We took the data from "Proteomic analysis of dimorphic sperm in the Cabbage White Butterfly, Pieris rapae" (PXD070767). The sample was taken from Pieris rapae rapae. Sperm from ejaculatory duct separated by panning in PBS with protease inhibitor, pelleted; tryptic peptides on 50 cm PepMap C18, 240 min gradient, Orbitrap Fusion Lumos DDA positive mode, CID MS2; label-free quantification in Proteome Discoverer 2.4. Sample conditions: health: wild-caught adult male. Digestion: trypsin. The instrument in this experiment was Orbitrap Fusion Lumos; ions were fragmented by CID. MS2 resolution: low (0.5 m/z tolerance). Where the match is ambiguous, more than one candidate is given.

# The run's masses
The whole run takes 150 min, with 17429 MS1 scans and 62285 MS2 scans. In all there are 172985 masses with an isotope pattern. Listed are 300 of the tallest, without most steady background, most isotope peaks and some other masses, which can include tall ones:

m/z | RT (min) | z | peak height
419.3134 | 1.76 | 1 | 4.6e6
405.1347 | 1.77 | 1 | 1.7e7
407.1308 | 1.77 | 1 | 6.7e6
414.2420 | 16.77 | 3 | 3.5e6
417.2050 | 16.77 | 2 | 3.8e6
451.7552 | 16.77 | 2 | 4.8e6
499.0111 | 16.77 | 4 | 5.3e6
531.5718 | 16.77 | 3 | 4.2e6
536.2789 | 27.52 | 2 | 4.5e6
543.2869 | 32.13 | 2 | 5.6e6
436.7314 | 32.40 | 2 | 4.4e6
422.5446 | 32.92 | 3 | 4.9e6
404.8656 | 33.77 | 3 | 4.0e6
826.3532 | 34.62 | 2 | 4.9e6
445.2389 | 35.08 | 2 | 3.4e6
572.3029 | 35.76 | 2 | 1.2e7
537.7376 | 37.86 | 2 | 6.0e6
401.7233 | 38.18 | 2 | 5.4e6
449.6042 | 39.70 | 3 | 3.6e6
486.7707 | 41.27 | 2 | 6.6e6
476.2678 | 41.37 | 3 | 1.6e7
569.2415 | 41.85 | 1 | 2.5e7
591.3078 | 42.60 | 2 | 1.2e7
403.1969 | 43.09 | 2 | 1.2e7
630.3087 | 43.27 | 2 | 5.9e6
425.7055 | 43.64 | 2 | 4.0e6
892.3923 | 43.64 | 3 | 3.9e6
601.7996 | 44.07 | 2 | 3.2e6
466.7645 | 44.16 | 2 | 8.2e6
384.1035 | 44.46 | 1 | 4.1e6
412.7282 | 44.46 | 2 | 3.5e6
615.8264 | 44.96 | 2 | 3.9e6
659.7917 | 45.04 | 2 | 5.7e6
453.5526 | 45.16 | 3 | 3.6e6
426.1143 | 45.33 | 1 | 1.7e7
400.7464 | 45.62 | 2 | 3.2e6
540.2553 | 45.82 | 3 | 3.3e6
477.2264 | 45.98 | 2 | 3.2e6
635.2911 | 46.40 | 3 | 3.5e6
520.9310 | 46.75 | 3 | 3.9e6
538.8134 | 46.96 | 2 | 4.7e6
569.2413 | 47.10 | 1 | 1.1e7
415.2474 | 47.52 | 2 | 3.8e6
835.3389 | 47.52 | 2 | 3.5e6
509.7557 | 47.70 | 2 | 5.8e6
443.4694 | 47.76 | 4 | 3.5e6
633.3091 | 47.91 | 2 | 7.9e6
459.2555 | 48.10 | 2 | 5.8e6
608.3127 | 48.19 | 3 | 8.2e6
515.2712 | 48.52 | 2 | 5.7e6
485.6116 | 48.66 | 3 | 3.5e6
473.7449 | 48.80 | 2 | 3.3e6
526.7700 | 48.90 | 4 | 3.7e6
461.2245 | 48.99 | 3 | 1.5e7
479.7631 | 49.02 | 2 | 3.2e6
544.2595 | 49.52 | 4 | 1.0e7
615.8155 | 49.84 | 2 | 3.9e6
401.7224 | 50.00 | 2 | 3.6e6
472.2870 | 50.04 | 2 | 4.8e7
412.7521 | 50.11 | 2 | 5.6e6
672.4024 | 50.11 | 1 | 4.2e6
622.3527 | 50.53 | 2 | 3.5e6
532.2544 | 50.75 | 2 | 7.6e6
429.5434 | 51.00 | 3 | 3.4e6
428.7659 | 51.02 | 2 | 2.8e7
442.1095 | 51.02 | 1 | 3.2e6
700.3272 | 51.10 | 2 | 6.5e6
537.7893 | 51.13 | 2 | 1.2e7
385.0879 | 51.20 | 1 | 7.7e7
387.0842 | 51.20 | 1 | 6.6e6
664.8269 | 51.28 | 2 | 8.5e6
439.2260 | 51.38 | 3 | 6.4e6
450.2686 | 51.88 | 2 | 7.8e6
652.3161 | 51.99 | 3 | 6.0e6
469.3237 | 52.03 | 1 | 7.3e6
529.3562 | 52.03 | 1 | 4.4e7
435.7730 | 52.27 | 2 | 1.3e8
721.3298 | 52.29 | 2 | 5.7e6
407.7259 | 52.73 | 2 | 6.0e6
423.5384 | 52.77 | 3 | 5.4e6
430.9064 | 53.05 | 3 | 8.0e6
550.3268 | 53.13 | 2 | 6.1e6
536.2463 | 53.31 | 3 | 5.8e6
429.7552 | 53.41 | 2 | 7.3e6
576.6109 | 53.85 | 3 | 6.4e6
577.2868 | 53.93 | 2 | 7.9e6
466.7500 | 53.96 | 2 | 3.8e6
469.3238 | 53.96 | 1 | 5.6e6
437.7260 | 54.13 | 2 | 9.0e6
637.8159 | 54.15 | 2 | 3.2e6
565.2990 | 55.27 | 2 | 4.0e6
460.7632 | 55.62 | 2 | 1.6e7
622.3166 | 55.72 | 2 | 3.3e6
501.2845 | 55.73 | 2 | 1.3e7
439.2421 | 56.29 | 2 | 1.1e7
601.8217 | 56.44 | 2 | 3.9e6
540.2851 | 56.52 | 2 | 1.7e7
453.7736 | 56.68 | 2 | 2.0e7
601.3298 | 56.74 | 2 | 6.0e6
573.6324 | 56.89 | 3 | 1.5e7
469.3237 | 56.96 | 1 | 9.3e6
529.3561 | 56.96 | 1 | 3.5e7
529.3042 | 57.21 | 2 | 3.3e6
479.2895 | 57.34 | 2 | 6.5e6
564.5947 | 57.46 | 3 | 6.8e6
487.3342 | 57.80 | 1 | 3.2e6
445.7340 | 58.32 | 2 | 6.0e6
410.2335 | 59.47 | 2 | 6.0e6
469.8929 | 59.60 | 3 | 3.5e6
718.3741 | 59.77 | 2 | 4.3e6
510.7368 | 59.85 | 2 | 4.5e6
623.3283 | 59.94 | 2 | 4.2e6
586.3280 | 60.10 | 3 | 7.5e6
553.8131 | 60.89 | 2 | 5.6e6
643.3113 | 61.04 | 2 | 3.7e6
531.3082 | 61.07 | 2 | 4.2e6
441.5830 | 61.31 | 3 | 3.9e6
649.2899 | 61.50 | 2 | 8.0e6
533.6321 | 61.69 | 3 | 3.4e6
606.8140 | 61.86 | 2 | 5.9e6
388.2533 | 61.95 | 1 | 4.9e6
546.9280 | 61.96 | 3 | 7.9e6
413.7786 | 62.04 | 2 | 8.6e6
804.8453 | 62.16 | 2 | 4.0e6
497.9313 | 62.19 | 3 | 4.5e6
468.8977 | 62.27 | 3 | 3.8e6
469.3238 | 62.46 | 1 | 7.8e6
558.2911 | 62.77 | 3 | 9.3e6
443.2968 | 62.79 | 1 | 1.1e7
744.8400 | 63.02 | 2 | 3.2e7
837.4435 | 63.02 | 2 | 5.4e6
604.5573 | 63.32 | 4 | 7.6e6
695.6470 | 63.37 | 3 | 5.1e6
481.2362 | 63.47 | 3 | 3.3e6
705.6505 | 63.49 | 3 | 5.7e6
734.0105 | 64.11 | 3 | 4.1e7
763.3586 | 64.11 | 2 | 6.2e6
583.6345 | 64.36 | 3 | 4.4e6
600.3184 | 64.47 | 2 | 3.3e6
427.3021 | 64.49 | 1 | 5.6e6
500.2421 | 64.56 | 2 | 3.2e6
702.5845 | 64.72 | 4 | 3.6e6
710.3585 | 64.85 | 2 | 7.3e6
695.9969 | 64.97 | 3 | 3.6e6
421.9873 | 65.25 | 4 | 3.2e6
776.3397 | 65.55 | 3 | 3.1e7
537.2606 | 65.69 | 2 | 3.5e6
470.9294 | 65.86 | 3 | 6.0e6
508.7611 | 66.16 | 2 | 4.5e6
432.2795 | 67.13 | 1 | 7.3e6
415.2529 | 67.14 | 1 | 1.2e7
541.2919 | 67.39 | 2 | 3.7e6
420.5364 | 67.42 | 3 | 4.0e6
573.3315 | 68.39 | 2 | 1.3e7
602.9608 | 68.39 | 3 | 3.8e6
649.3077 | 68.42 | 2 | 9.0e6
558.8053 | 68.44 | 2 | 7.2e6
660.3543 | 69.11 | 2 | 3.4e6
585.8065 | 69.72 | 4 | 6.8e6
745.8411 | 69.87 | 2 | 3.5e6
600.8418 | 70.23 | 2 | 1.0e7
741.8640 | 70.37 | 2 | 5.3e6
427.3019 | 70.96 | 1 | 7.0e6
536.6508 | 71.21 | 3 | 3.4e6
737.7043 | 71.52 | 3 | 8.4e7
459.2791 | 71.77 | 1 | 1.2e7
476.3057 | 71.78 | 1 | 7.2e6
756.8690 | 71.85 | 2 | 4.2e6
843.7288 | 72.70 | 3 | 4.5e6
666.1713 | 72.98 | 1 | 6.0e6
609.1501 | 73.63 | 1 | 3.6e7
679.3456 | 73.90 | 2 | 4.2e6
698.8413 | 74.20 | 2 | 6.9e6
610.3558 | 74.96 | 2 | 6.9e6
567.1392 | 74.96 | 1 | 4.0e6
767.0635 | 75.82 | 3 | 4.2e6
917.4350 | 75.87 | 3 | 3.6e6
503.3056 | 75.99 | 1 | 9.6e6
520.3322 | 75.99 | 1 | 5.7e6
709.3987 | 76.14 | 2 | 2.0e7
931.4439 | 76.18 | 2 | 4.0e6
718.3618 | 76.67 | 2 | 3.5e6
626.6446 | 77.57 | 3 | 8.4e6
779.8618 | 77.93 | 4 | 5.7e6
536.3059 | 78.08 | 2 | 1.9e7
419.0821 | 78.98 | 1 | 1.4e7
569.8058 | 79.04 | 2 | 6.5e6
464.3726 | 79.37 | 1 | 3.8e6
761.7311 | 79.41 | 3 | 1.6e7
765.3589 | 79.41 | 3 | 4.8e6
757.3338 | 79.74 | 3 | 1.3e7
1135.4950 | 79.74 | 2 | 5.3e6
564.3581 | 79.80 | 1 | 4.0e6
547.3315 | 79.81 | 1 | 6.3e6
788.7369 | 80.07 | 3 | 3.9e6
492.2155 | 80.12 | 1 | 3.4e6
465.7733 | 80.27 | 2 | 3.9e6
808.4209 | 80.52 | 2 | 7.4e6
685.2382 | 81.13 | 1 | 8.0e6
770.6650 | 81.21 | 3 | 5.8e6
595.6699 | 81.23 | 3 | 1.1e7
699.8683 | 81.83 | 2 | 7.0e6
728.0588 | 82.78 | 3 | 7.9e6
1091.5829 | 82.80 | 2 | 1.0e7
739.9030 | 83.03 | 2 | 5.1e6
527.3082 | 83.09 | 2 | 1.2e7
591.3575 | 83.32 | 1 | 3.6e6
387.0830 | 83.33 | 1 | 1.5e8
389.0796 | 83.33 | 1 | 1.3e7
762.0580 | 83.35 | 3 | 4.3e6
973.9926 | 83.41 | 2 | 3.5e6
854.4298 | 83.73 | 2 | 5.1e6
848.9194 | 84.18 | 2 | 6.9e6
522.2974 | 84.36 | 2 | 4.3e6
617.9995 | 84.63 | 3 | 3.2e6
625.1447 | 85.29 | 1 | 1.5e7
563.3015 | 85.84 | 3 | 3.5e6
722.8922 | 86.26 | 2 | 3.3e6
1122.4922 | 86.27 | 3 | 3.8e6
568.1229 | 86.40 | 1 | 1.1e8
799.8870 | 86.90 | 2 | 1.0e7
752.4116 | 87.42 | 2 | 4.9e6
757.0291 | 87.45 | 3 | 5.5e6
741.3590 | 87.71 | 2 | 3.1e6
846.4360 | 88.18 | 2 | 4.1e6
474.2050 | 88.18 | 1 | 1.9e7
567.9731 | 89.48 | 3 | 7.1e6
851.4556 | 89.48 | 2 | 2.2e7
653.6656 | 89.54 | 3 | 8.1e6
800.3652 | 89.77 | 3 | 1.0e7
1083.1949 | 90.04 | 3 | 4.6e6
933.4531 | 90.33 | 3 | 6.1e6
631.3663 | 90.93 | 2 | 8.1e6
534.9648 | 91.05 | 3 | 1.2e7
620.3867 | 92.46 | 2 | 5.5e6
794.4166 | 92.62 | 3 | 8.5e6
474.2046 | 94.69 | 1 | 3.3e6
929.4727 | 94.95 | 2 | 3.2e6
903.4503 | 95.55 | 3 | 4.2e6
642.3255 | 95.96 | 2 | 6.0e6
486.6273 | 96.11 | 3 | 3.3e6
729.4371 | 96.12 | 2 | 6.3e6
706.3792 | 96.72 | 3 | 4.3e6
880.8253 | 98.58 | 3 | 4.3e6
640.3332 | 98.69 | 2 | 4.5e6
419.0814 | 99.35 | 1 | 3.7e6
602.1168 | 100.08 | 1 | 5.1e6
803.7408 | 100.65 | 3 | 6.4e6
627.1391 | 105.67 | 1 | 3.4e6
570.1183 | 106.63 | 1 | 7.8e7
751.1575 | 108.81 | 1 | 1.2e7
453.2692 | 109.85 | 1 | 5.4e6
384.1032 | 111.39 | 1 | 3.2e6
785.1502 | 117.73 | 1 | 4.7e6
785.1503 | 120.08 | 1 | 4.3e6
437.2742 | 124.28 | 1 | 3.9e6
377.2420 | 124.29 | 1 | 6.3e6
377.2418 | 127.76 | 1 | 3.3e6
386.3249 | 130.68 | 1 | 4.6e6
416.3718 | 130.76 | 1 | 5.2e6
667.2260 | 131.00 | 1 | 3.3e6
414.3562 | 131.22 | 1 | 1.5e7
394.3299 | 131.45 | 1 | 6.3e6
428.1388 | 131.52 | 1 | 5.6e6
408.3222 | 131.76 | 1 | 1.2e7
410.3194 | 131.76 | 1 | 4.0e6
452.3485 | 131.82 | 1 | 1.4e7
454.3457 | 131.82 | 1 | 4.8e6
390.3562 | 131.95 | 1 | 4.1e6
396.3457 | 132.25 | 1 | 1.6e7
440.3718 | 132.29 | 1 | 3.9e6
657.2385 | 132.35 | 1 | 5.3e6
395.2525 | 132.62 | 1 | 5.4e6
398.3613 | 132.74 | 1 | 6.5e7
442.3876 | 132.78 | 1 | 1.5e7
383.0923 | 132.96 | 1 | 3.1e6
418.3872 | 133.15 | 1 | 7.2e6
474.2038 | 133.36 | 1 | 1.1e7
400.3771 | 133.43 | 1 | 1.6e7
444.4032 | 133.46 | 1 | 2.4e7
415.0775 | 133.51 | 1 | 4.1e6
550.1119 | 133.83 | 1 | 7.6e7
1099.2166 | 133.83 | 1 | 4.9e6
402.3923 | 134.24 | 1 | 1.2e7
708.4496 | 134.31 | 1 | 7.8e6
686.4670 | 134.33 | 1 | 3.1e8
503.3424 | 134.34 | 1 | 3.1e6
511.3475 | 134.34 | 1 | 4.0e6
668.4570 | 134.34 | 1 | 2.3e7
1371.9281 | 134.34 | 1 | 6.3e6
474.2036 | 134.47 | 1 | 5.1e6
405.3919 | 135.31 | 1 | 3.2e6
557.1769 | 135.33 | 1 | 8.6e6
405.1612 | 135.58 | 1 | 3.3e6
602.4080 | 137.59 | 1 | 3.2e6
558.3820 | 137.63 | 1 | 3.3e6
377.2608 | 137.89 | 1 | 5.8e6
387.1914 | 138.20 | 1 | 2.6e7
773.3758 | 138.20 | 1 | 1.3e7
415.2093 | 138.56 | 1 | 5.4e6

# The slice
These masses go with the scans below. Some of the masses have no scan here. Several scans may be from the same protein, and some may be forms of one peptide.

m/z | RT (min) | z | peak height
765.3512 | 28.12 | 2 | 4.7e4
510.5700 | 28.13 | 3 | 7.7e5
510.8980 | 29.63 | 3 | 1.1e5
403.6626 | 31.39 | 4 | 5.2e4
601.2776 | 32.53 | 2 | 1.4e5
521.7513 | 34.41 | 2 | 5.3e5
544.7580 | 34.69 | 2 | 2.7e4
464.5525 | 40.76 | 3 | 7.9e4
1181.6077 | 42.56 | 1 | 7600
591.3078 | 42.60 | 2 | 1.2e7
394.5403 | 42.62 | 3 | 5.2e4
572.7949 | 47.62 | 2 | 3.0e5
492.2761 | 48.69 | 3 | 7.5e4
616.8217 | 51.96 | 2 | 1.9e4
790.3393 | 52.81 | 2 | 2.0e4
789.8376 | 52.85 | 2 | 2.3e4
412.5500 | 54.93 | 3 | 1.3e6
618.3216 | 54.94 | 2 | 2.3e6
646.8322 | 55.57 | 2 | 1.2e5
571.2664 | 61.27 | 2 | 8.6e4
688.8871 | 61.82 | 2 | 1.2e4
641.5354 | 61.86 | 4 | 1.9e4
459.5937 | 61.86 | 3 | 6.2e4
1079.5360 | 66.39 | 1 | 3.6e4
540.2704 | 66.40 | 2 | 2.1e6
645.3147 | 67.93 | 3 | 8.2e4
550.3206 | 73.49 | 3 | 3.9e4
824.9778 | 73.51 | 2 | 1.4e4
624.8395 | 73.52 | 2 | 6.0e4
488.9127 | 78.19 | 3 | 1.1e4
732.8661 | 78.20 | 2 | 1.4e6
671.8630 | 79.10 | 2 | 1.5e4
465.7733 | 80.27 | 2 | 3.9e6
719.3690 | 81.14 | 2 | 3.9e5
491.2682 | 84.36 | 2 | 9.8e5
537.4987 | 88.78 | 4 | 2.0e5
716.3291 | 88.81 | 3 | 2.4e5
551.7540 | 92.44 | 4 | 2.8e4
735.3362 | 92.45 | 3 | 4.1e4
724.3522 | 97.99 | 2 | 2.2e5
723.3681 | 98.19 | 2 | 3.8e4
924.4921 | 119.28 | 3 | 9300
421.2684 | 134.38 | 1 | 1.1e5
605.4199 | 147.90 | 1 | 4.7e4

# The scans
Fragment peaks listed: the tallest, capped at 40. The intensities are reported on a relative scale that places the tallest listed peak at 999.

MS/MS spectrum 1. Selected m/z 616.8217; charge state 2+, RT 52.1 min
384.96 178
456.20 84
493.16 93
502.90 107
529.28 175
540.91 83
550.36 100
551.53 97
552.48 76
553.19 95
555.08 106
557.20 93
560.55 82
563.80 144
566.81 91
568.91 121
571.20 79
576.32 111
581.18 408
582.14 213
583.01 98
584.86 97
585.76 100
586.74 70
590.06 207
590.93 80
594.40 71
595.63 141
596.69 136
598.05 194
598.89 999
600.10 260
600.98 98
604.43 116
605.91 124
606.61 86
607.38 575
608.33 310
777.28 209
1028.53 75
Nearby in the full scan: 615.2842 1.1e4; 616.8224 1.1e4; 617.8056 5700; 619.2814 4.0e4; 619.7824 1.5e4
Proposed sequence: NNNIIFNNAAK
Reliability: 90%
Protein: Transferrin (PIBRA_LOCUS13570, A0A9P0TUW1, Pieris brassicae)
Matched peaks:
456.20	b4
502.90	y9++
607.38	precursor-H2O++
777.28	y7

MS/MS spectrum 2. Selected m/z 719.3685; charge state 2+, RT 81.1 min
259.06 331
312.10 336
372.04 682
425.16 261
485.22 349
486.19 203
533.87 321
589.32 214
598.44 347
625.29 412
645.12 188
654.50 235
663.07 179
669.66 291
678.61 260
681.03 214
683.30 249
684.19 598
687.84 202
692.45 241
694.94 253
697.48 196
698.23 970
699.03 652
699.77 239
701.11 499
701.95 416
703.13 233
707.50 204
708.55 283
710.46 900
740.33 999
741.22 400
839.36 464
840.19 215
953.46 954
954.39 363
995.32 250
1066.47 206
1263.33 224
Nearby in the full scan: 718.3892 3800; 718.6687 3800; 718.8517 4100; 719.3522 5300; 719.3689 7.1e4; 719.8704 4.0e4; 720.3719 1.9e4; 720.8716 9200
Proposed sequence: [+42.0106]-AEELNVDSLIHR
Reliability: 99%
Protein: Serine/threonine-protein phosphatase (PIBRA_LOCUS10790, A0A9P0TLW4, Pieris brassicae)
Matched peaks:
312.10	y2
372.04	b3
425.16	y3
485.22	b4
533.87	y9++
589.32	y10-H2O++
598.44	y10++
625.29	y5
663.07	y11++
698.23	b6
710.46	precursor-H2O++
740.33	y6
741.22	y6 13C
839.36	y7
840.19	y7 13C
953.46	y8
954.39	y8 13C
995.32	b9-H2O
1066.47	y9

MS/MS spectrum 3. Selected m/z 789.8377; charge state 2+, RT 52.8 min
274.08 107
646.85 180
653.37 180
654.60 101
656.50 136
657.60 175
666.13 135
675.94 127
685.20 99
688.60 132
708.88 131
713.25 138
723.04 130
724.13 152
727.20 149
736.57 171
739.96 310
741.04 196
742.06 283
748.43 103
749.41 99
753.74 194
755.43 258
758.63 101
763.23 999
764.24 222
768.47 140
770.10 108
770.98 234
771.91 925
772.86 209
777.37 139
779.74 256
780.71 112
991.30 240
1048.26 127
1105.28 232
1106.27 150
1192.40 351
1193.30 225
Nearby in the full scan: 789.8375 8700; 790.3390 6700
Proposed sequence: SDAISGGPDITC[+57.0215]DDR
Reliability: 99%
Protein: Protein transport protein Sec24C (PIBRA_LOCUS9152, A0A9P0TI80, Pieris brassicae)
Matched peaks:
274.08	b3
653.37	y12++
666.13	y5
685.20	b8
991.30	y8
1048.26	y9
1105.28	y10
1106.27	y10 13C
1192.40	y11
1193.30	y11 13C

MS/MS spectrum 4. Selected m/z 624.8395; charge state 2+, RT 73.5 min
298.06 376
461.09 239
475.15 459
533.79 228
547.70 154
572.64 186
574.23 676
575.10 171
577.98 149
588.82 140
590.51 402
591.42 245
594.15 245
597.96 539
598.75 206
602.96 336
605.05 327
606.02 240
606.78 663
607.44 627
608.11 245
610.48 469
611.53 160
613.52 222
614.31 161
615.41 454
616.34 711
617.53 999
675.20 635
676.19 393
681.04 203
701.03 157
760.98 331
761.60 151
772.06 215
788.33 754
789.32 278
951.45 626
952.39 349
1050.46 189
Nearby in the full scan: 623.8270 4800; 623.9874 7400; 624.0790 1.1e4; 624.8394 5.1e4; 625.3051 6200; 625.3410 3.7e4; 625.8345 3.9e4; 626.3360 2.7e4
Proposed sequence: TPVYITVWNR
Reliability: 99%
Protein: Uncharacterized protein (PIBRA_LOCUS10946, A0A9P0XFY4, Pieris brassicae)
Matched peaks:
298.06	b3
461.09	b4
475.15	y3
574.23	y4 or b5
615.41	precursor-H2O++
675.20	y5
788.33	y6
789.32	y6 13C
951.45	y7
952.39	y7 13C
1050.46	y8

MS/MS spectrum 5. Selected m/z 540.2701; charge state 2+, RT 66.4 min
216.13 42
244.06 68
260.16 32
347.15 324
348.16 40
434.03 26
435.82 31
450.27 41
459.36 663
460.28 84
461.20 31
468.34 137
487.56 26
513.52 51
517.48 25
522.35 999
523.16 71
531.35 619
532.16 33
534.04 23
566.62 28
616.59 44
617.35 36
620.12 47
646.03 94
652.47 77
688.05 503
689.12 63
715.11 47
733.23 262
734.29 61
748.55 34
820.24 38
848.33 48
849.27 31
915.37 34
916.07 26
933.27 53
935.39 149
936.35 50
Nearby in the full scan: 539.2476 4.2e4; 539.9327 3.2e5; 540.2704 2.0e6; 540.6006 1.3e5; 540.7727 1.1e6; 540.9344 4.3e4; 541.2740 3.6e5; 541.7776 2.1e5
Proposed sequence: GSSDSWLSIK
Reliability: 99%
Protein: Uncharacterized protein (PIBRA_LOCUS324, A0A9P0SHD0, Pieris brassicae)
Matched peaks:
260.16	y2
347.15	y3
434.03	b5
459.36	y8-H2O++
468.34	y8++
531.35	precursor-H2O++
620.12	b6
715.11	b7-H2O
733.23	b7
734.29	b7 13C
820.24	b8
848.33	y7
849.27	y7 13C
915.37	b9-H2O
933.27	b9
935.39	y8
936.35	y8 13C

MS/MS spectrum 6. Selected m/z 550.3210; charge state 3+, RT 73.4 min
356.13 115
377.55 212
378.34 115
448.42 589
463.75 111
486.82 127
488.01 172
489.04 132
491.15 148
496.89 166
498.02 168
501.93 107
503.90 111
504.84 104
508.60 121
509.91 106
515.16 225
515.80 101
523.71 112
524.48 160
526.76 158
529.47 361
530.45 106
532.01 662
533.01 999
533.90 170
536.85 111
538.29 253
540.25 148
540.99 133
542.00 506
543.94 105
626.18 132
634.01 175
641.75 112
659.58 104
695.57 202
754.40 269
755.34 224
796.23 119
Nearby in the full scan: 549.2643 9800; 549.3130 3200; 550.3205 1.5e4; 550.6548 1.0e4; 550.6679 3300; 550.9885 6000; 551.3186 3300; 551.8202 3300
Proposed sequence: AAAAAAVAAAGVPALVQAR
Reliability: 90%
Protein: Large ribosomal subunit protein uL4 C-terminal domain-containing protein (PIBRA_LOCUS9477, A0A9P0XFR0, Pieris brassicae)
Matched peaks:
356.13	b5 or y3-H2O
448.42	b12++
496.89	b13++
526.76	y11++
532.01	b14++
754.40	y7

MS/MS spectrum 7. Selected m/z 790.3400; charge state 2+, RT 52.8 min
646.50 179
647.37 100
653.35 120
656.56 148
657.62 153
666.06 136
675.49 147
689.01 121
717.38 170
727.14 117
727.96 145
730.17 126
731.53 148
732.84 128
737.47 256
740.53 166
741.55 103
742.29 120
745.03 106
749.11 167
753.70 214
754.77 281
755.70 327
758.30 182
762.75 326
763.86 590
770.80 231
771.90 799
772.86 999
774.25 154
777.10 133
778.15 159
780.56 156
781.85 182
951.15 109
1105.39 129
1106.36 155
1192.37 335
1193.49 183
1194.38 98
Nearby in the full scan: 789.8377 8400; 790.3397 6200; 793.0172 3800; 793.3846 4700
Proposed sequence: SDAISGGPDITC[+57.0215]DDR via the M+1 peak
Reliability: 75%
Could also be: anything else 25%
Protein: Protein transport protein Sec24C (PIBRA_LOCUS9152, A0A9P0TI80, Pieris brassicae), if the peptide is right
Matched peaks:
653.35	y12++
666.06	y5
689.01	y13++
1105.39	y10
1192.37	y11
1193.49	y11 13C

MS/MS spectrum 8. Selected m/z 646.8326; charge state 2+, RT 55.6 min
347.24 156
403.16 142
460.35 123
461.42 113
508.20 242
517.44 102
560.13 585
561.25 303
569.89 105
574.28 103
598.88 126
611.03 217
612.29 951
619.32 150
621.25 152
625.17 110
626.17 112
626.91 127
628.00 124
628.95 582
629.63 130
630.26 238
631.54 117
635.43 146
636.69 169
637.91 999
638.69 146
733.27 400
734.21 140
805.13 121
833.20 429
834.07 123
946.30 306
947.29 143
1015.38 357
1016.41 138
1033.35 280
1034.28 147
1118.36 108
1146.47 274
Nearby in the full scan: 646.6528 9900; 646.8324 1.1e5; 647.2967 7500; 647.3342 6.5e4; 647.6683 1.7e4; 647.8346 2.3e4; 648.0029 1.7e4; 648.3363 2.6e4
Relative to scan 5, the neutral mass is about 213.12 Da heavier. Shared peaks include scan 5's y3. Shifted by that mass: that scan's b6 to 833.20 (b7 here), b7 to 946.30 (b8 here), b8 to 1033.35 (b9 here), b9 to 1146.47 (b10 here).
Proposed sequence: [+57.0215]-RGSSDSWLSIK
Reliability: 55%
Could also be: anything else 45%
Protein: Uncharacterized protein (PIBRA_LOCUS324, A0A9P0SHD0, Pieris brassicae), if the peptide is right
Matched peaks:
347.24	y3
460.35	y4
560.13	b5
637.91	precursor-H2O++
733.27	y6
734.21	y6 13C
833.20	b7
834.07	b7 13C
946.30	b8
947.29	b8 13C
1015.38	b9-H2O
1016.41	b9-H2O 13C
1033.35	b9
1034.28	b9 13C
1146.47	b10

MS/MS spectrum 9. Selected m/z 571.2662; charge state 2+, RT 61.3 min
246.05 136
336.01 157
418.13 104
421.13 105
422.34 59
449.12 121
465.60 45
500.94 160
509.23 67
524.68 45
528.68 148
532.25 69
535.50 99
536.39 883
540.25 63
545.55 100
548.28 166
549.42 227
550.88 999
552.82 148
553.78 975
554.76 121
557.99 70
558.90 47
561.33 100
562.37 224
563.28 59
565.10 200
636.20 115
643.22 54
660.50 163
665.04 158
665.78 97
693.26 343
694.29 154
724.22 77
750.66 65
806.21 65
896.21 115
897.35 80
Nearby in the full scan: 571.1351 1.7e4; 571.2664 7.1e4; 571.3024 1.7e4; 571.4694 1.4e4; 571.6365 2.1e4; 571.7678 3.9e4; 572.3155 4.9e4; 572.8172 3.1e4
Proposed sequence: YGDLGAFGDAR
Reliability: 99%
Protein: NADH dehydrogenase [ubiquinone] 1 beta subcomplex subunit 10 (PIBRA_LOCUS6180, A0A9P0X9E3, Pieris brassicae)
Matched peaks:
246.05	y2
336.01	b3
418.13	y4
421.13	a4
449.12	b4
562.37	precursor-H2O++
565.10	y5
636.20	y6
693.26	y7
694.29	y7 13C
724.22	b7
806.21	y8
896.21	b9
897.35	b9 13C

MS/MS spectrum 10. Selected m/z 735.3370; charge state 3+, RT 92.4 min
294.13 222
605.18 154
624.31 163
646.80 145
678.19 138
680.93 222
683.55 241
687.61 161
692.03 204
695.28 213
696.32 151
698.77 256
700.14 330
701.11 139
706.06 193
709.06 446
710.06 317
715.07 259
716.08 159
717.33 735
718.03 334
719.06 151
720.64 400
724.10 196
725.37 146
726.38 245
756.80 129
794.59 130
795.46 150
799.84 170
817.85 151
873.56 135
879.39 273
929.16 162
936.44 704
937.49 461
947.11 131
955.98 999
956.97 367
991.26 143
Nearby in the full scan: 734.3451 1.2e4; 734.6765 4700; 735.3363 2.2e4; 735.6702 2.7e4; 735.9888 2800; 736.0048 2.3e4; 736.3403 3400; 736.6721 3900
Proposed sequence: [+57.0215]-FKDDEWLFHDLEYDFK
Reliability: 40%
Could also be: anything else 60%
Protein: Metalloendopeptidase (PIBRA_LOCUS282, A0A9P0SI00, Pieris brassicae), if the peptide is right
Matched peaks:
294.13	y2
692.03	b5
756.80	y11++
929.16	y7
936.44	y14++
955.98	b14++
991.26	b7

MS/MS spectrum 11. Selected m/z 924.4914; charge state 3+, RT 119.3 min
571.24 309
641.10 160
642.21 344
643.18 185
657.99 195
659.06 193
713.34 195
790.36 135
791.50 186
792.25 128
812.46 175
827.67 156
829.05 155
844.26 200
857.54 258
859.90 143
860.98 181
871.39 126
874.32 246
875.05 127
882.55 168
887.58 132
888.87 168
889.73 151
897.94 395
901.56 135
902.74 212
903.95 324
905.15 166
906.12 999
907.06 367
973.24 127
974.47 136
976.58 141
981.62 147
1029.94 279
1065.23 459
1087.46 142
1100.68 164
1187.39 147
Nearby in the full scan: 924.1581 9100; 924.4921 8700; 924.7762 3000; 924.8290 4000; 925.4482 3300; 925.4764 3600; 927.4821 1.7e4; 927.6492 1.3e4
Proposed sequence: LLDQDFGLALTPDDMLTVVAAPLVSR via the M+1 peak
Reliability: 75%
Could also be: LLDQ[+0.9840]DFGLALTPDDMLTVVAAPLVSR 15%
Deamidation and a 13C precursor both add about 1 Da.
Protein: SHSP domain-containing protein (PIBRA_LOCUS9088, A0A9P0TI28, Pieris brassicae)
Matched peaks (first sequence):
571.24	y5
642.21	y6
643.18	y6 13C
713.34	y7
812.46	y8
1029.94	b19++
1065.23	b20++
1100.68	b21++

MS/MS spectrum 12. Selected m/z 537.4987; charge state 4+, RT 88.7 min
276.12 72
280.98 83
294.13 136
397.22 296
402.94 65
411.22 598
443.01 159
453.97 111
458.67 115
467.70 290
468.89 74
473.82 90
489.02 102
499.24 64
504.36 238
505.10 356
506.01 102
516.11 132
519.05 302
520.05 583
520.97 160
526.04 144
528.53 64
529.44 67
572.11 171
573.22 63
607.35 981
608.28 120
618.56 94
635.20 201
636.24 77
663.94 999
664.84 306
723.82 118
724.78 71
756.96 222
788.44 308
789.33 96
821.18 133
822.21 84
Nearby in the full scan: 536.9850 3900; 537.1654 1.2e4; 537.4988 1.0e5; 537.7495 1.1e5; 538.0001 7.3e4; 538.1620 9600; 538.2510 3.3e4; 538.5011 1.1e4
Proposed sequence: FKDDEWLFHDLEYDFK
Reliability: 99%
Protein: Metalloendopeptidase (PIBRA_LOCUS282, A0A9P0SI00, Pieris brassicae)
Matched peaks:
294.13	y2
411.22	b6++
443.01	y10+++
467.70	b7++
489.02	b4-NH3
505.10	y11+++
526.04	b12+++
572.11	y4
573.22	y4 13C
607.35	y9++
635.20	b5
636.24	b5 13C
663.94	y10++
723.82	b11++
756.96	y11++
788.44	b12++
821.18	b6 or y12++

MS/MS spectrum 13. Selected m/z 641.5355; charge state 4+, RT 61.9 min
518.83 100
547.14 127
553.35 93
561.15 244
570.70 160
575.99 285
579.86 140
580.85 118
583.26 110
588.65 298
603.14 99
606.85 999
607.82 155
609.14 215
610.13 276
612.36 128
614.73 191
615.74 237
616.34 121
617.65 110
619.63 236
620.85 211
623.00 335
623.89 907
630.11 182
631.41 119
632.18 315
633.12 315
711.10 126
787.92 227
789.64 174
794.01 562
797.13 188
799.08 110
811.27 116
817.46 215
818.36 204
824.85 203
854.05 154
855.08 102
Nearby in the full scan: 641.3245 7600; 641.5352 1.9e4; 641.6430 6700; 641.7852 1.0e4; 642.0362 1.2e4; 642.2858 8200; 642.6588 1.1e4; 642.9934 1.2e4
Proposed sequence: IADLC[+57.0215]VHDKVPMC[+57.0215]GIDSC[+57.0215]GEMR
Reliability: 90%
Protein: Uncharacterized protein (PMACD_LOCUS6224, A0A821RDJ3, Pieris macdunnoughi)
Matched peaks:
794.01	y20+++
799.08	b14++

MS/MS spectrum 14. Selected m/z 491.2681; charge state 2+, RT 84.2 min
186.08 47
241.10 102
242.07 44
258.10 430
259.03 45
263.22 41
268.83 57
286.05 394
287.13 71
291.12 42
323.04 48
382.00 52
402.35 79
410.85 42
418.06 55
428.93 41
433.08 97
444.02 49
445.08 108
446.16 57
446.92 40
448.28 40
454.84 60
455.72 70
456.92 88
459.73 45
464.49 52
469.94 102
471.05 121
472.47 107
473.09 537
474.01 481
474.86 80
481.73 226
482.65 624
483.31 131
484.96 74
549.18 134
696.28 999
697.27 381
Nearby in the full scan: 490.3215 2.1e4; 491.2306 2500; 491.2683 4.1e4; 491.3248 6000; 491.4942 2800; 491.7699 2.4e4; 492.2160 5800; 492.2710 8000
Proposed sequence: WVFFINR
Reliability: 80%
Could also be: anything else 20%
Protein: Metalloendopeptidase (PIBRA_LOCUS282, A0A9P0SI00, Pieris brassicae), if the peptide is right
Matched peaks:
258.10	a2
286.05	b2
433.08	b3
482.65	precursor-H2O++
549.18	y4
696.28	y5
697.27	y5 13C

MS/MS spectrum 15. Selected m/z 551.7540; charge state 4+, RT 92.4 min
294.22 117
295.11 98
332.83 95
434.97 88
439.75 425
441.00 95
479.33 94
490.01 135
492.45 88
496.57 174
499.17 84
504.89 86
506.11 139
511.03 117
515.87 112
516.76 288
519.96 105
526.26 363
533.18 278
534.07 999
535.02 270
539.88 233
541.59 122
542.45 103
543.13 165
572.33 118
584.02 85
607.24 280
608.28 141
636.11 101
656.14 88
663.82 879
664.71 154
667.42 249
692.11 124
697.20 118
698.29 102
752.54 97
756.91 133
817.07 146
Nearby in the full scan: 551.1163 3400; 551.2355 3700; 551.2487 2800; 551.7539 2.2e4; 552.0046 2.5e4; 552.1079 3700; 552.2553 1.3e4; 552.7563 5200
Compared with scan 12, the neutral mass is about 57.02 Da heavier. Recurring here: scan 12's y2, y4, y9++, y10++ and y11++. Shifted by that mass, divided by the ion's charge: that scan's b6++ to 439.75, b11++ to 752.54, b12++ to 817.07.
Proposed sequence: [+57.0215]-FKDDEWLFHDLEYDFK
Reliability: 85%
Could also be: anything else 15%
Protein: Metalloendopeptidase (PIBRA_LOCUS282, A0A9P0SI00, Pieris brassicae)
Matched peaks:
294.22	y2
439.75	b6++
534.07	y8++
572.33	y4
607.24	y9++
663.82	y10++
752.54	b11++
756.91	y11++
817.07	b12++

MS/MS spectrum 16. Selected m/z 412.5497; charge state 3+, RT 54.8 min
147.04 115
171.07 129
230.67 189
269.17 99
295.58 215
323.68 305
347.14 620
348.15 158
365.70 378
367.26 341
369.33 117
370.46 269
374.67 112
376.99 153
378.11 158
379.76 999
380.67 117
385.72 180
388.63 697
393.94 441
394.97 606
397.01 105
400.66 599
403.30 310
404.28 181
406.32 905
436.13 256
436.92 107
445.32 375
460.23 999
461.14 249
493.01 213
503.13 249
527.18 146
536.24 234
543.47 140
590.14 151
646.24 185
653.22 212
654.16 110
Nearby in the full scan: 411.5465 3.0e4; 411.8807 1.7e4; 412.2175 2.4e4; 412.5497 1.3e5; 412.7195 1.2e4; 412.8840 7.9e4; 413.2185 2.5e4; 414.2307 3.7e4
Proposed sequence: RGSSDSWLSIK
Reliability: 99%
Protein: Uncharacterized protein (PIBRA_LOCUS324, A0A9P0SHD0, Pieris brassicae)
Matched peaks:
147.04	y1
230.67	y4++
295.58	b6++
323.68	y5++
347.14	y3
367.26	y6++
379.76	b7-H2O++
388.63	b7++
436.13	b8-H2O++
445.32	b8++
460.23	y4
461.14	y4 13C
503.13	b5
536.24	b10-H2O++
590.14	b6
646.24	y5

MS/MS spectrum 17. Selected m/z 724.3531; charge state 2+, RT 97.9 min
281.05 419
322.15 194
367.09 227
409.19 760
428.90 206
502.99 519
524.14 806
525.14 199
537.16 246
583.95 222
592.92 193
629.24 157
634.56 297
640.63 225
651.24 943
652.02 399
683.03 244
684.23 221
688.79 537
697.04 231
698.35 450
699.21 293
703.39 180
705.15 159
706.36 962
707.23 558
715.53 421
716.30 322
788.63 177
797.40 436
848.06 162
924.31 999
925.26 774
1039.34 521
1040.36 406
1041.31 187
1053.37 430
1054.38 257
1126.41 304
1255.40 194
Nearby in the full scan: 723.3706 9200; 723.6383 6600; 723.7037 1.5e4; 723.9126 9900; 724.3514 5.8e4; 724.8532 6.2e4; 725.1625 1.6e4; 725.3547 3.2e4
Proposed sequence: [-17.0265]-QGLLEC[+57.0215]INQSFR
Reliability: 99%
Protein: a variant or close relative of Metalloendopeptidase (PIBRA_LOCUS282, A0A9P0SI00, Pieris brassicae)
Matched peaks:
322.15	y2
367.09	a4
409.19	y3
524.14	b5
525.14	b5 13C
537.16	y4
583.95	y9++
651.24	y5
684.23	b6
715.53	precursor-H2O++
797.40	b7
924.31	y7
1039.34	b9
1040.36	b9 13C
1053.37	y8
1054.38	y8 13C
1126.41	b10
1255.40	b11-H2O

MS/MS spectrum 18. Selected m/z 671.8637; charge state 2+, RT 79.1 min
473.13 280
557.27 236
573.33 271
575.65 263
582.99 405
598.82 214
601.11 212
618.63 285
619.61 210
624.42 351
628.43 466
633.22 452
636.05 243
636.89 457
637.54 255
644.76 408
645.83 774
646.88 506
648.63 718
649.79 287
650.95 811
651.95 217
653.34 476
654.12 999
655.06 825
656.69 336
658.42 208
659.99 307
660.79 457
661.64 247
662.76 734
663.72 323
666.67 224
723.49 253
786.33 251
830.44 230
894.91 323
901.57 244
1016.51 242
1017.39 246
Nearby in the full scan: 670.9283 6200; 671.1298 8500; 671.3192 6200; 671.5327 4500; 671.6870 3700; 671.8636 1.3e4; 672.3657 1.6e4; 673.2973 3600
Proposed sequence: GGLVDDEALAAALK
Reliability: 90%
Protein: C-terminal-binding protein (PIBRA_LOCUS12721, A0A9P0TR63, Pieris brassicae)
Matched peaks:
473.13	y5
557.27	b6
662.76	precursor-H2O++
786.33	y8
901.57	y9
1016.51	y10

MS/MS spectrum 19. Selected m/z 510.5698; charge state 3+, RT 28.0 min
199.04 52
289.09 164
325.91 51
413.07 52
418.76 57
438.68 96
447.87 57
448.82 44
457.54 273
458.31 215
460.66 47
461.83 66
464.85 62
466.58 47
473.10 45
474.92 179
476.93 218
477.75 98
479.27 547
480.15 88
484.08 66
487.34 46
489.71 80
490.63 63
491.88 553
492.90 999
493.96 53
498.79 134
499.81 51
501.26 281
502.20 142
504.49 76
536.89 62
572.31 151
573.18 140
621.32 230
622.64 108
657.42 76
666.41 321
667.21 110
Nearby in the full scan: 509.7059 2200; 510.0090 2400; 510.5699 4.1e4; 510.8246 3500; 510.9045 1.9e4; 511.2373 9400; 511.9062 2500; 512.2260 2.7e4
Proposed sequence: TPSTADPC[+57.0215]APKDNR
Reliability: 90%
Protein: Uncharacterized protein (PIBRA_LOCUS324, A0A9P0SHD0, Pieris brassicae)
Matched peaks:
199.04	b2
289.09	y2
476.93	y13+++
479.27	y8++
536.89	y9++
572.31	y10++
621.32	b12++
622.64	y11++
666.41	y12++

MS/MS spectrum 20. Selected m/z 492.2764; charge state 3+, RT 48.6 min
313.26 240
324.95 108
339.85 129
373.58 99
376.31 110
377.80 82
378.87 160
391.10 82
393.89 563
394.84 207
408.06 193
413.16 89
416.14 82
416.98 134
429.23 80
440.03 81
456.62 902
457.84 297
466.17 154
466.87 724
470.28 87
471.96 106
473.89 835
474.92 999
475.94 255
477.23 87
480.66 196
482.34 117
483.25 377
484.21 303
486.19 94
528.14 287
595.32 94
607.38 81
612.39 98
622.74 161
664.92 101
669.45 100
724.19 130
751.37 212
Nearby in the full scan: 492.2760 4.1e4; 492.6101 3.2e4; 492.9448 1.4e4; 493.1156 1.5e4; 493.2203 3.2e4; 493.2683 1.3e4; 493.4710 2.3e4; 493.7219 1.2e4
Proposed sequence: HNIYPVGVHTLPK
Reliability: 50%
Could also be: HNLYPVGVHTLPK 50%
The I/L forms fit the peaks equally well.
Protein: Adenosylhomocysteinase (A0A220K8Q1, Pieris rapae)
Matched peaks (first sequence):
313.26	b5++
376.31	y7++
391.10	b7++
473.89	y9++
528.14	b4
595.32	y5
612.39	y11++
664.92	b12++
669.45	y12++
724.19	b6
751.37	y7

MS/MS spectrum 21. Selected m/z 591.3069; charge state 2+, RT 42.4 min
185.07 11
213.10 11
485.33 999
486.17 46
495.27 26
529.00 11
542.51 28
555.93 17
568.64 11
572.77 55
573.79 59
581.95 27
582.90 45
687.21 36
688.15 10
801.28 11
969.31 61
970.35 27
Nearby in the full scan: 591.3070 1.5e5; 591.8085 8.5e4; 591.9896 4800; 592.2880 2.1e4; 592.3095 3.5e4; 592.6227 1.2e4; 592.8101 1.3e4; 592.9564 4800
Proposed sequence: VIPANPC[+57.0215]APSR
Reliability: 90%
Protein: Uncharacterized protein (PIBRA_LOCUS324, A0A9P0SHD0, Pieris brassicae)
Matched peaks:
185.07	a2
213.10	b2
485.33	y9++
495.27	b5
687.21	y6
688.15	y6 13C
801.28	y7
969.31	y9
970.35	y9 13C

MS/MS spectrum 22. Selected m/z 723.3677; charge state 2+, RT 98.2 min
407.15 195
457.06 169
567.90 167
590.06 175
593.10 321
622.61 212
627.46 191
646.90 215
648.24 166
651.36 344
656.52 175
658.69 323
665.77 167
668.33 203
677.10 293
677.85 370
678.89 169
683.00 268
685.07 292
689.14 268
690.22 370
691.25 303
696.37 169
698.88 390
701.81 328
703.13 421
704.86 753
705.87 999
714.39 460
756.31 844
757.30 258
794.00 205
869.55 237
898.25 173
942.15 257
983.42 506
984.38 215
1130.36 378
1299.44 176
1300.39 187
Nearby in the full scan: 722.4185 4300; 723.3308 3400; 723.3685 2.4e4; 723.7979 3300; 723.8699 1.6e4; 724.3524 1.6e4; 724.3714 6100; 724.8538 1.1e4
Proposed sequence: SDLFNIYGEFLK
Reliability: 99%
Protein: Transferrin (PIBRA_LOCUS13570, A0A9P0TUW1, Pieris brassicae)
Matched peaks:
407.15	y3
593.10	y5
622.61	y10++
690.22	b6
714.39	precursor-H2O++
756.31	y6
757.30	y6 13C
869.55	y7
983.42	y8
984.38	y8 13C
1130.36	y9
1299.44	b11

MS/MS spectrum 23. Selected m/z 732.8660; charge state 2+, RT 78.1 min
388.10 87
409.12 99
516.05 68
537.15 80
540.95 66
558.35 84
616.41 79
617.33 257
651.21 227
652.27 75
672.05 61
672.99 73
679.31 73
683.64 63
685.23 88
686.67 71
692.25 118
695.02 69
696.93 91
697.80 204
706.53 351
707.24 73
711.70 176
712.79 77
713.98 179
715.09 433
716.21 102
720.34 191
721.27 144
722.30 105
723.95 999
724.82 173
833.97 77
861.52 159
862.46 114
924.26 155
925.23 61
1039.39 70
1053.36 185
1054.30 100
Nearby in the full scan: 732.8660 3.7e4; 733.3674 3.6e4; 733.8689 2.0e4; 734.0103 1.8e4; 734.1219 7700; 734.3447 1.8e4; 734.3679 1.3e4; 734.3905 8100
Against scan 17, the neutral mass is about 17.03 Da heavier. The peaks in common include that scan's y3, y4, y5, y7 and y8.
Proposed sequence: QGLLEC[+57.0215]INQSFR
Reliability: 90%
Protein: a variant or close relative of Metalloendopeptidase (PIBRA_LOCUS282, A0A9P0SI00, Pieris brassicae)
Matched peaks:
409.12	y3
537.15	y4
651.21	y5
652.27	y5 13C
723.95	precursor-H2O++
924.26	y7
925.23	y7 13C
1039.39	b9-NH3
1053.36	y8
1054.30	y8 13C

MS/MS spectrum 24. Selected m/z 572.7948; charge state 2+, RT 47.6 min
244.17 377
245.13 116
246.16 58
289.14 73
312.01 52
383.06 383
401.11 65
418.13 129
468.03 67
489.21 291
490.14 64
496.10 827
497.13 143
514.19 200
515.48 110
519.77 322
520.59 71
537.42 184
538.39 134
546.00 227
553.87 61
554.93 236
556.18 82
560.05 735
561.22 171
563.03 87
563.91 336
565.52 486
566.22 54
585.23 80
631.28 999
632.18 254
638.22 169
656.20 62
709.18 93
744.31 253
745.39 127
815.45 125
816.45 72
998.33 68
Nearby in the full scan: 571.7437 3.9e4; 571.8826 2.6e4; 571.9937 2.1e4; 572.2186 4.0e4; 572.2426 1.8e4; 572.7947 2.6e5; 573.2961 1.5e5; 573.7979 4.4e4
Proposed sequence: EAEALAAAEAAK
Reliability: 99%
Protein: Uncharacterized protein (PIBRA_LOCUS10946, A0A9P0XFY4, Pieris brassicae)
Matched peaks:
289.14	y3
312.01	b3-H2O
383.06	b4-H2O
418.13	y4
489.21	y5
490.14	y5 13C
496.10	b5-H2O
497.13	b5-H2O 13C
514.19	b5
560.05	y6
561.22	y6 13C
563.91	precursor-H2O++
585.23	b6
631.28	y7
632.18	y7 13C
638.22	b7-H2O
656.20	b7
744.31	y8
745.39	y8 13C
815.45	y9
816.45	y9 13C
998.33	b11

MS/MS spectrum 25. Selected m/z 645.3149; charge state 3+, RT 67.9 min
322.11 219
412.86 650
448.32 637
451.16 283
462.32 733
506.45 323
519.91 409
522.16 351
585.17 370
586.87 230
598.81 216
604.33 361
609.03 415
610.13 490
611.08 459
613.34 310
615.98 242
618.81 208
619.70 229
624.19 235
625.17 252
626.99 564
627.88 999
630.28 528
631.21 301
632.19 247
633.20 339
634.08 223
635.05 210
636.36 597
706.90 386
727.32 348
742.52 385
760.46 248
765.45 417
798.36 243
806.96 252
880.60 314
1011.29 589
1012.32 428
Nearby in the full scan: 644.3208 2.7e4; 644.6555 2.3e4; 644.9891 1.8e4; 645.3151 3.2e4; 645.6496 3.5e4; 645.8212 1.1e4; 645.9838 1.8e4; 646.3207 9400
Proposed sequence: KIEELNPVDMDQAEFR
Reliability: 99%
Protein: Uncharacterized protein (PIBRA_LOCUS10946, A0A9P0XFY4, Pieris brassicae)
Matched peaks:
322.11	y2
412.86	b7++
451.16	y3
462.32	b8++
506.45	y8++
519.91	b9++
522.16	y4
585.17	b10++
604.33	y10++
613.34	b5
706.90	b12++
727.32	b6
742.52	b13++
765.45	y6
798.36	b14-NH3++ or b14-H2O++
806.96	b14++
880.60	b15++
1011.29	y8
1012.32	y8 13C

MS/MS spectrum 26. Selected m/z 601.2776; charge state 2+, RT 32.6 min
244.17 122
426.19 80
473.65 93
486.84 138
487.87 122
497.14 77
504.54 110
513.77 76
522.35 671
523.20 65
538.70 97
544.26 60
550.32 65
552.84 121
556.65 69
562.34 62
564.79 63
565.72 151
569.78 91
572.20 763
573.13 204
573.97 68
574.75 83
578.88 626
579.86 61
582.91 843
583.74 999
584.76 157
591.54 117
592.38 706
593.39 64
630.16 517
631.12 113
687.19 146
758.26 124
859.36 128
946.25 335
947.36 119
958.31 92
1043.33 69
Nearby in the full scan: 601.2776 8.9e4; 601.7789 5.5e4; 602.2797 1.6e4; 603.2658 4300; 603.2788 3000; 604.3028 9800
Proposed sequence: [+57.0215]-TPSTADPC[+57.0215]APK
Reliability: 85%
Could also be: anything else 15%
Protein: Uncharacterized protein (PIBRA_LOCUS324, A0A9P0SHD0, Pieris brassicae)
Matched peaks:
244.17	y2
426.19	b4-H2O
473.65	y9++
497.14	b5-H2O
522.35	y10++
572.20	y5
573.13	y5 13C
592.38	precursor-H2O++
630.16	b6
631.12	b6 13C
687.19	y6
758.26	y7
859.36	y8
946.25	y9
947.36	y9 13C
958.31	b9
1043.33	y10

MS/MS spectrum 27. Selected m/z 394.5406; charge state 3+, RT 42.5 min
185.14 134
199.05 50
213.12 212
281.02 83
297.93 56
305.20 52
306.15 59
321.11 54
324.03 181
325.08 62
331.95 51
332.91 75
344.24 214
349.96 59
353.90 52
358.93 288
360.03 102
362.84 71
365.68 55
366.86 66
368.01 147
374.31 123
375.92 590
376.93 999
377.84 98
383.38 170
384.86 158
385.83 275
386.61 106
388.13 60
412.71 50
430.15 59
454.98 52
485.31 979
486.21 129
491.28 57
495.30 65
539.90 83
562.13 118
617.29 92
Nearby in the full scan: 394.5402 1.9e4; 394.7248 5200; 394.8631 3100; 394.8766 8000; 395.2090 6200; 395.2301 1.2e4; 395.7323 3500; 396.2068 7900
Same neutral mass as scan 21, at another charge and at about the same time. Recurring here: scan 21's b2, b5 and y9++.
Proposed sequence: VIPANPC[+57.0215]APSR
Reliability: 90%
Protein: Uncharacterized protein (PIBRA_LOCUS324, A0A9P0SHD0, Pieris brassicae)
Matched peaks:
185.14	a2
213.12	b2
344.24	y6++
358.93	y3
360.03	y3 13C
376.93	b7++
430.15	y4
485.31	y9++
495.30	b5

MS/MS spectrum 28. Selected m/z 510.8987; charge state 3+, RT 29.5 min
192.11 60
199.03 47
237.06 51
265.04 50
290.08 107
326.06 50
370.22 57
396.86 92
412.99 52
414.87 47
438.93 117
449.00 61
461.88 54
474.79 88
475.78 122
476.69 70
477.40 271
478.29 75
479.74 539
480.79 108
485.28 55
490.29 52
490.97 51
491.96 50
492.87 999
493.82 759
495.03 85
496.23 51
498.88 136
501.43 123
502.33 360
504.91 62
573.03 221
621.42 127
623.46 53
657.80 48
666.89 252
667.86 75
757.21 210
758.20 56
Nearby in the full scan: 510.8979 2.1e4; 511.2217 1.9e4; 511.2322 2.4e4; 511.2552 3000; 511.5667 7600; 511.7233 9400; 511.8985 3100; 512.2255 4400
Proposed sequence: TPSTADPC[+57.0215]APKDN[+0.9840]R
Reliability: 40%
Could also be: anything else 60%
Protein: Uncharacterized protein (PIBRA_LOCUS324, A0A9P0SHD0, Pieris brassicae), if the peptide is right
Matched peaks:
199.03	b2
290.08	y2
477.40	y13+++
479.74	y8++
573.03	y10++
621.42	b12++
623.46	y11++
666.89	y12++

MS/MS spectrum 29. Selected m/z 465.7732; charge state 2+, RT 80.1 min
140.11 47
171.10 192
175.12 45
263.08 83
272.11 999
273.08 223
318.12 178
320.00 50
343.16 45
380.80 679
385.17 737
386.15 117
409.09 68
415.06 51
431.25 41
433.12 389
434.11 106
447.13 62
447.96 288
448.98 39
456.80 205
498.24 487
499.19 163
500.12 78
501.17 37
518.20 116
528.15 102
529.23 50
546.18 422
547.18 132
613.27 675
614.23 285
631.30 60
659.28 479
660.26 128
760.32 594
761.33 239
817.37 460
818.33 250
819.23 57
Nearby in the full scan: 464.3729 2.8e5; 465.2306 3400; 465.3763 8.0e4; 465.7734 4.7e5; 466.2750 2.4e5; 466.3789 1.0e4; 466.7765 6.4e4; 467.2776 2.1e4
Proposed sequence: AVFIIDPR
Reliability: 75%
Could also be: AVFIDIPR 20%
These differ by one swap of neighbours.
Protein: 1-Cys peroxiredoxin (Tpx6, A0A2S0RQR9, Pieris rapae), if the peptide is right
Matched peaks (first sequence):
171.10	b2
175.12	y1
272.11	y2
318.12	b3
380.80	y6++
431.25	b4
456.80	precursor-H2O++
613.27	y5
614.23	y5 13C
631.30	a6
659.28	b6
660.26	b6 13C
760.32	y6
761.33	y6 13C

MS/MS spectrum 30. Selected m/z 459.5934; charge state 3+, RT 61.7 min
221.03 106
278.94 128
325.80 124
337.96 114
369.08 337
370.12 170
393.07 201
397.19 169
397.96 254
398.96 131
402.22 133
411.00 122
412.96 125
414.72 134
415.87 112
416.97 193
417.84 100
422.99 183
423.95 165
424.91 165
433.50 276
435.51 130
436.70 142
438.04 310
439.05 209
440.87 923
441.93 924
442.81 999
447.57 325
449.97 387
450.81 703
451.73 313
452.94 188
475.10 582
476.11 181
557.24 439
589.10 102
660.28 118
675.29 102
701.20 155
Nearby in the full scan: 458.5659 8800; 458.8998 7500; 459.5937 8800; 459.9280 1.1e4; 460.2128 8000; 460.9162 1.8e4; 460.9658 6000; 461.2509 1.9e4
Proposed sequence: KTPVYITVWNR
Reliability: 95%
Protein: Uncharacterized protein (PIBRA_LOCUS10946, A0A9P0XFY4, Pieris brassicae)
Matched peaks:
402.22	b7++
475.10	y3
476.11	y3 13C
675.29	y5

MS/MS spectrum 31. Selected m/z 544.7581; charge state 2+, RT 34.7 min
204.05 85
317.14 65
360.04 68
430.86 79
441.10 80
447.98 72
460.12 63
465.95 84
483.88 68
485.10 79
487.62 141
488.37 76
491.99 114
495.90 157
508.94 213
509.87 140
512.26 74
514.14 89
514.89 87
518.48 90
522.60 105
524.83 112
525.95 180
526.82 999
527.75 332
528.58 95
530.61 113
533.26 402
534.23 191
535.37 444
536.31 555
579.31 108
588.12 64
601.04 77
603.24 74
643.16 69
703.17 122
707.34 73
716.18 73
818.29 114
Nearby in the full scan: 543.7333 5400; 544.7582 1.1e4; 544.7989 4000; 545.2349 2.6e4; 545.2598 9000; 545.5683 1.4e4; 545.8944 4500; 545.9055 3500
Proposed sequence: WGNQDQGVGK
Reliability: 75%
Could also be: anything else 25%
Protein: Uncharacterized protein (PIBRA_LOCUS2904, A0A9P0X6R7, Pieris brassicae), if the peptide is right
Matched peaks:
204.05	y2
360.04	y4
535.37	precursor-H2O++
603.24	y6

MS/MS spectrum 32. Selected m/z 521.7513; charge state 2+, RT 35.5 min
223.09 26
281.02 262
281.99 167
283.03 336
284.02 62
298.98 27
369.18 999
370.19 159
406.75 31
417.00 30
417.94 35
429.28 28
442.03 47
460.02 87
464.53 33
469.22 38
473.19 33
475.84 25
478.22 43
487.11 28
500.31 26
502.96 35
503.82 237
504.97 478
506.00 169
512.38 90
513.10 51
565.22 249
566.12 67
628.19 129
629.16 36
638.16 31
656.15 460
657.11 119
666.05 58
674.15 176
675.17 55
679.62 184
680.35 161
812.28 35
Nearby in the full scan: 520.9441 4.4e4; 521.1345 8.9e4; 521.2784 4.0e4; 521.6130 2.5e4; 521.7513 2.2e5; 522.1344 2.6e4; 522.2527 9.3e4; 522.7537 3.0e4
Proposed sequence: ETSC[+57.0215]PVPPR
Reliability: 35%
Could also be: anything else 65%
Protein: Uncharacterized protein (PIBRA_LOCUS324, A0A9P0SHD0, Pieris brassicae), if the peptide is right
Matched peaks:
283.03	y5++
369.18	y3
370.19	y3 13C
406.75	y7++
460.02	b4-H2O
478.22	b4
565.22	y5
566.12	y5 13C
656.15	b6-H2O
657.11	b6-H2O 13C
674.15	b6
675.17	b6 13C
812.28	y7

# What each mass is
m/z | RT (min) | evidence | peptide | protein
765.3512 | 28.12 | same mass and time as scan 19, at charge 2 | TPSTADPC[+57.0215]APKDNR | Uncharacterized protein (A0A9P0SHD0)
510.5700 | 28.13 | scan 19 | TPSTADPC[+57.0215]APKDNR | Uncharacterized protein (A0A9P0SHD0)
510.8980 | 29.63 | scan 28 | TPSTADPC[+57.0215]APKDN[+0.9840]R (only a guess) | Uncharacterized protein (A0A9P0SHD0), if the peptide is right
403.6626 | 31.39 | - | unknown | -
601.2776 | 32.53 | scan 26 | [+57.0215]-TPSTADPC[+57.0215]APK | Uncharacterized protein (A0A9P0SHD0)
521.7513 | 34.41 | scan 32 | ETSC[+57.0215]PVPPR (only a guess) | Uncharacterized protein (A0A9P0SHD0), if the peptide is right
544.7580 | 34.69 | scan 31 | WGNQDQGVGK (uncertain) | Uncharacterized protein (A0A9P0X6R7), if the peptide is right
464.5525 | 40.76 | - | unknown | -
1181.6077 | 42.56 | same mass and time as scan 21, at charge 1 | VIPANPC[+57.0215]APSR | Uncharacterized protein (A0A9P0SHD0)
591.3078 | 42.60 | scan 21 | VIPANPC[+57.0215]APSR | Uncharacterized protein (A0A9P0SHD0)
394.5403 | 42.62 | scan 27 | VIPANPC[+57.0215]APSR | Uncharacterized protein (A0A9P0SHD0)
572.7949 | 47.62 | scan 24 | EAEALAAAEAAK | Uncharacterized protein (A0A9P0XFY4)
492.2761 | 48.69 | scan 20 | HNIYPVGVHTLPK (I or L uncertain) | Adenosylhomocysteinase (A0A220K8Q1)
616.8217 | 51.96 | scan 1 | NNNIIFNNAAK | Transferrin (A0A9P0TUW1)
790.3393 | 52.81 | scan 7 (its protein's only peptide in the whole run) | SDAISGGPDITC[+57.0215]DDR via the M+1 peak (uncertain) | Protein transport protein Sec24C (A0A9P0TI80), if the peptide is right (rests on one peptide)
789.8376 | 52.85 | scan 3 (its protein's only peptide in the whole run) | SDAISGGPDITC[+57.0215]DDR | Protein transport protein Sec24C (A0A9P0TI80) (rests on one peptide)
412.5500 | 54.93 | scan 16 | RGSSDSWLSIK | Uncharacterized protein (A0A9P0SHD0)
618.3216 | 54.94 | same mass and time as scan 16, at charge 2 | RGSSDSWLSIK | Uncharacterized protein (A0A9P0SHD0)
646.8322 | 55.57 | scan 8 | [+57.0215]-RGSSDSWLSIK (uncertain) | Uncharacterized protein (A0A9P0SHD0), if the peptide is right
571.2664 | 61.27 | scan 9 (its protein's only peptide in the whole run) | YGDLGAFGDAR | NADH dehydrogenase [ubiquinone] 1 beta subcomplex subunit 10 (A0A9P0X9E3) (rests on one peptide)
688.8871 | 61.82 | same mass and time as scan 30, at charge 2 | KTPVYITVWNR | Uncharacterized protein (A0A9P0XFY4)
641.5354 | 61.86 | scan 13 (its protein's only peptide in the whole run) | IADLC[+57.0215]VHDKVPMC[+57.0215]GIDSC[+57.0215]GEMR | Uncharacterized protein (A0A821RDJ3) (rests on one peptide)
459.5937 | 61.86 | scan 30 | KTPVYITVWNR | Uncharacterized protein (A0A9P0XFY4)
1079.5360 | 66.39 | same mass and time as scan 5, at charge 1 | GSSDSWLSIK | Uncharacterized protein (A0A9P0SHD0)
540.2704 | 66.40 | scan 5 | GSSDSWLSIK | Uncharacterized protein (A0A9P0SHD0)
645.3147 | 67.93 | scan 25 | KIEELNPVDMDQAEFR | Uncharacterized protein (A0A9P0XFY4)
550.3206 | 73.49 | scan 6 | AAAAAAVAAAGVPALVQAR | Large ribosomal subunit protein uL4 C-terminal domain-containing protein (A0A9P0XFR0)
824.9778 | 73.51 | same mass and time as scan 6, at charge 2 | AAAAAAVAAAGVPALVQAR | Large ribosomal subunit protein uL4 C-terminal domain-containing protein (A0A9P0XFR0)
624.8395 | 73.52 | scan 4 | TPVYITVWNR | Uncharacterized protein (A0A9P0XFY4)
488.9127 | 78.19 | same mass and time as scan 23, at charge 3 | QGLLEC[+57.0215]INQSFR | a variant or close relative of Metalloendopeptidase (A0A9P0SI00)
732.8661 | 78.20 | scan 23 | QGLLEC[+57.0215]INQSFR | a variant or close relative of Metalloendopeptidase (A0A9P0SI00)
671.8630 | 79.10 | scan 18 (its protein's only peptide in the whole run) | GGLVDDEALAAALK | C-terminal-binding protein (A0A9P0TR63) (rests on one peptide)
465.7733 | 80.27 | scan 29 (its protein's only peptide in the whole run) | AVFIIDPR (uncertain) | Tpx6, if the peptide is right (rests on one peptide)
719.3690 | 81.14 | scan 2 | [+42.0106]-AEELNVDSLIHR | Serine/threonine-protein phosphatase (A0A9P0TLW4)
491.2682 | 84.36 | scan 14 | WVFFINR (uncertain) | Metalloendopeptidase (A0A9P0SI00), if the peptide is right
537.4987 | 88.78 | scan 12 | FKDDEWLFHDLEYDFK | Metalloendopeptidase (A0A9P0SI00)
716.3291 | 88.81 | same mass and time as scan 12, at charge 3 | FKDDEWLFHDLEYDFK | Metalloendopeptidase (A0A9P0SI00)
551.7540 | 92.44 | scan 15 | [+57.0215]-FKDDEWLFHDLEYDFK | Metalloendopeptidase (A0A9P0SI00)
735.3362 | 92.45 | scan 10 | [+57.0215]-FKDDEWLFHDLEYDFK (only a guess) | Metalloendopeptidase (A0A9P0SI00), if the peptide is right
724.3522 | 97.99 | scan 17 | [-17.0265]-QGLLEC[+57.0215]INQSFR | a variant or close relative of Metalloendopeptidase (A0A9P0SI00)
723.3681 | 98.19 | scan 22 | SDLFNIYGEFLK | Transferrin (A0A9P0TUW1)
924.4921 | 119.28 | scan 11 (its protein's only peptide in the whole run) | LLDQDFGLALTPDDMLTVVAAPLVSR via the M+1 peak (uncertain) | SHSP domain-containing protein (A0A9P0TI28) (rests on one peptide)
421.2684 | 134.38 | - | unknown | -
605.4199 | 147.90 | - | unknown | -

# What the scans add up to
- Scans 1 and 22: 2 peptides of Transferrin (PIBRA_LOCUS13570, A0A9P0TUW1, Pieris brassicae). These scans cover residues 641-663 of its 689 residues.
- Scans 4, 24, 25 and 30: 4 peptides of Uncharacterized protein (PIBRA_LOCUS10946, A0A9P0XFY4, Pieris brassicae). These scans cover residues 38-49, 169-179 and 203-218 of its 430 residues.
- Scans 5, 16, 19, 21, 26 and 27: 5 peptides of Uncharacterized protein (PIBRA_LOCUS324, A0A9P0SHD0, Pieris brassicae). These scans cover residues 398-408, 437-447 and 456-469 of its 483 residues. Scans 8, 28 and 32 may belong here too.
- Scans 12, 15, 17 and 23: 2 peptides of Metalloendopeptidase (PIBRA_LOCUS282, A0A9P0SI00, Pieris brassicae) or of its close relatives. Scans 10 and 14 may belong here too.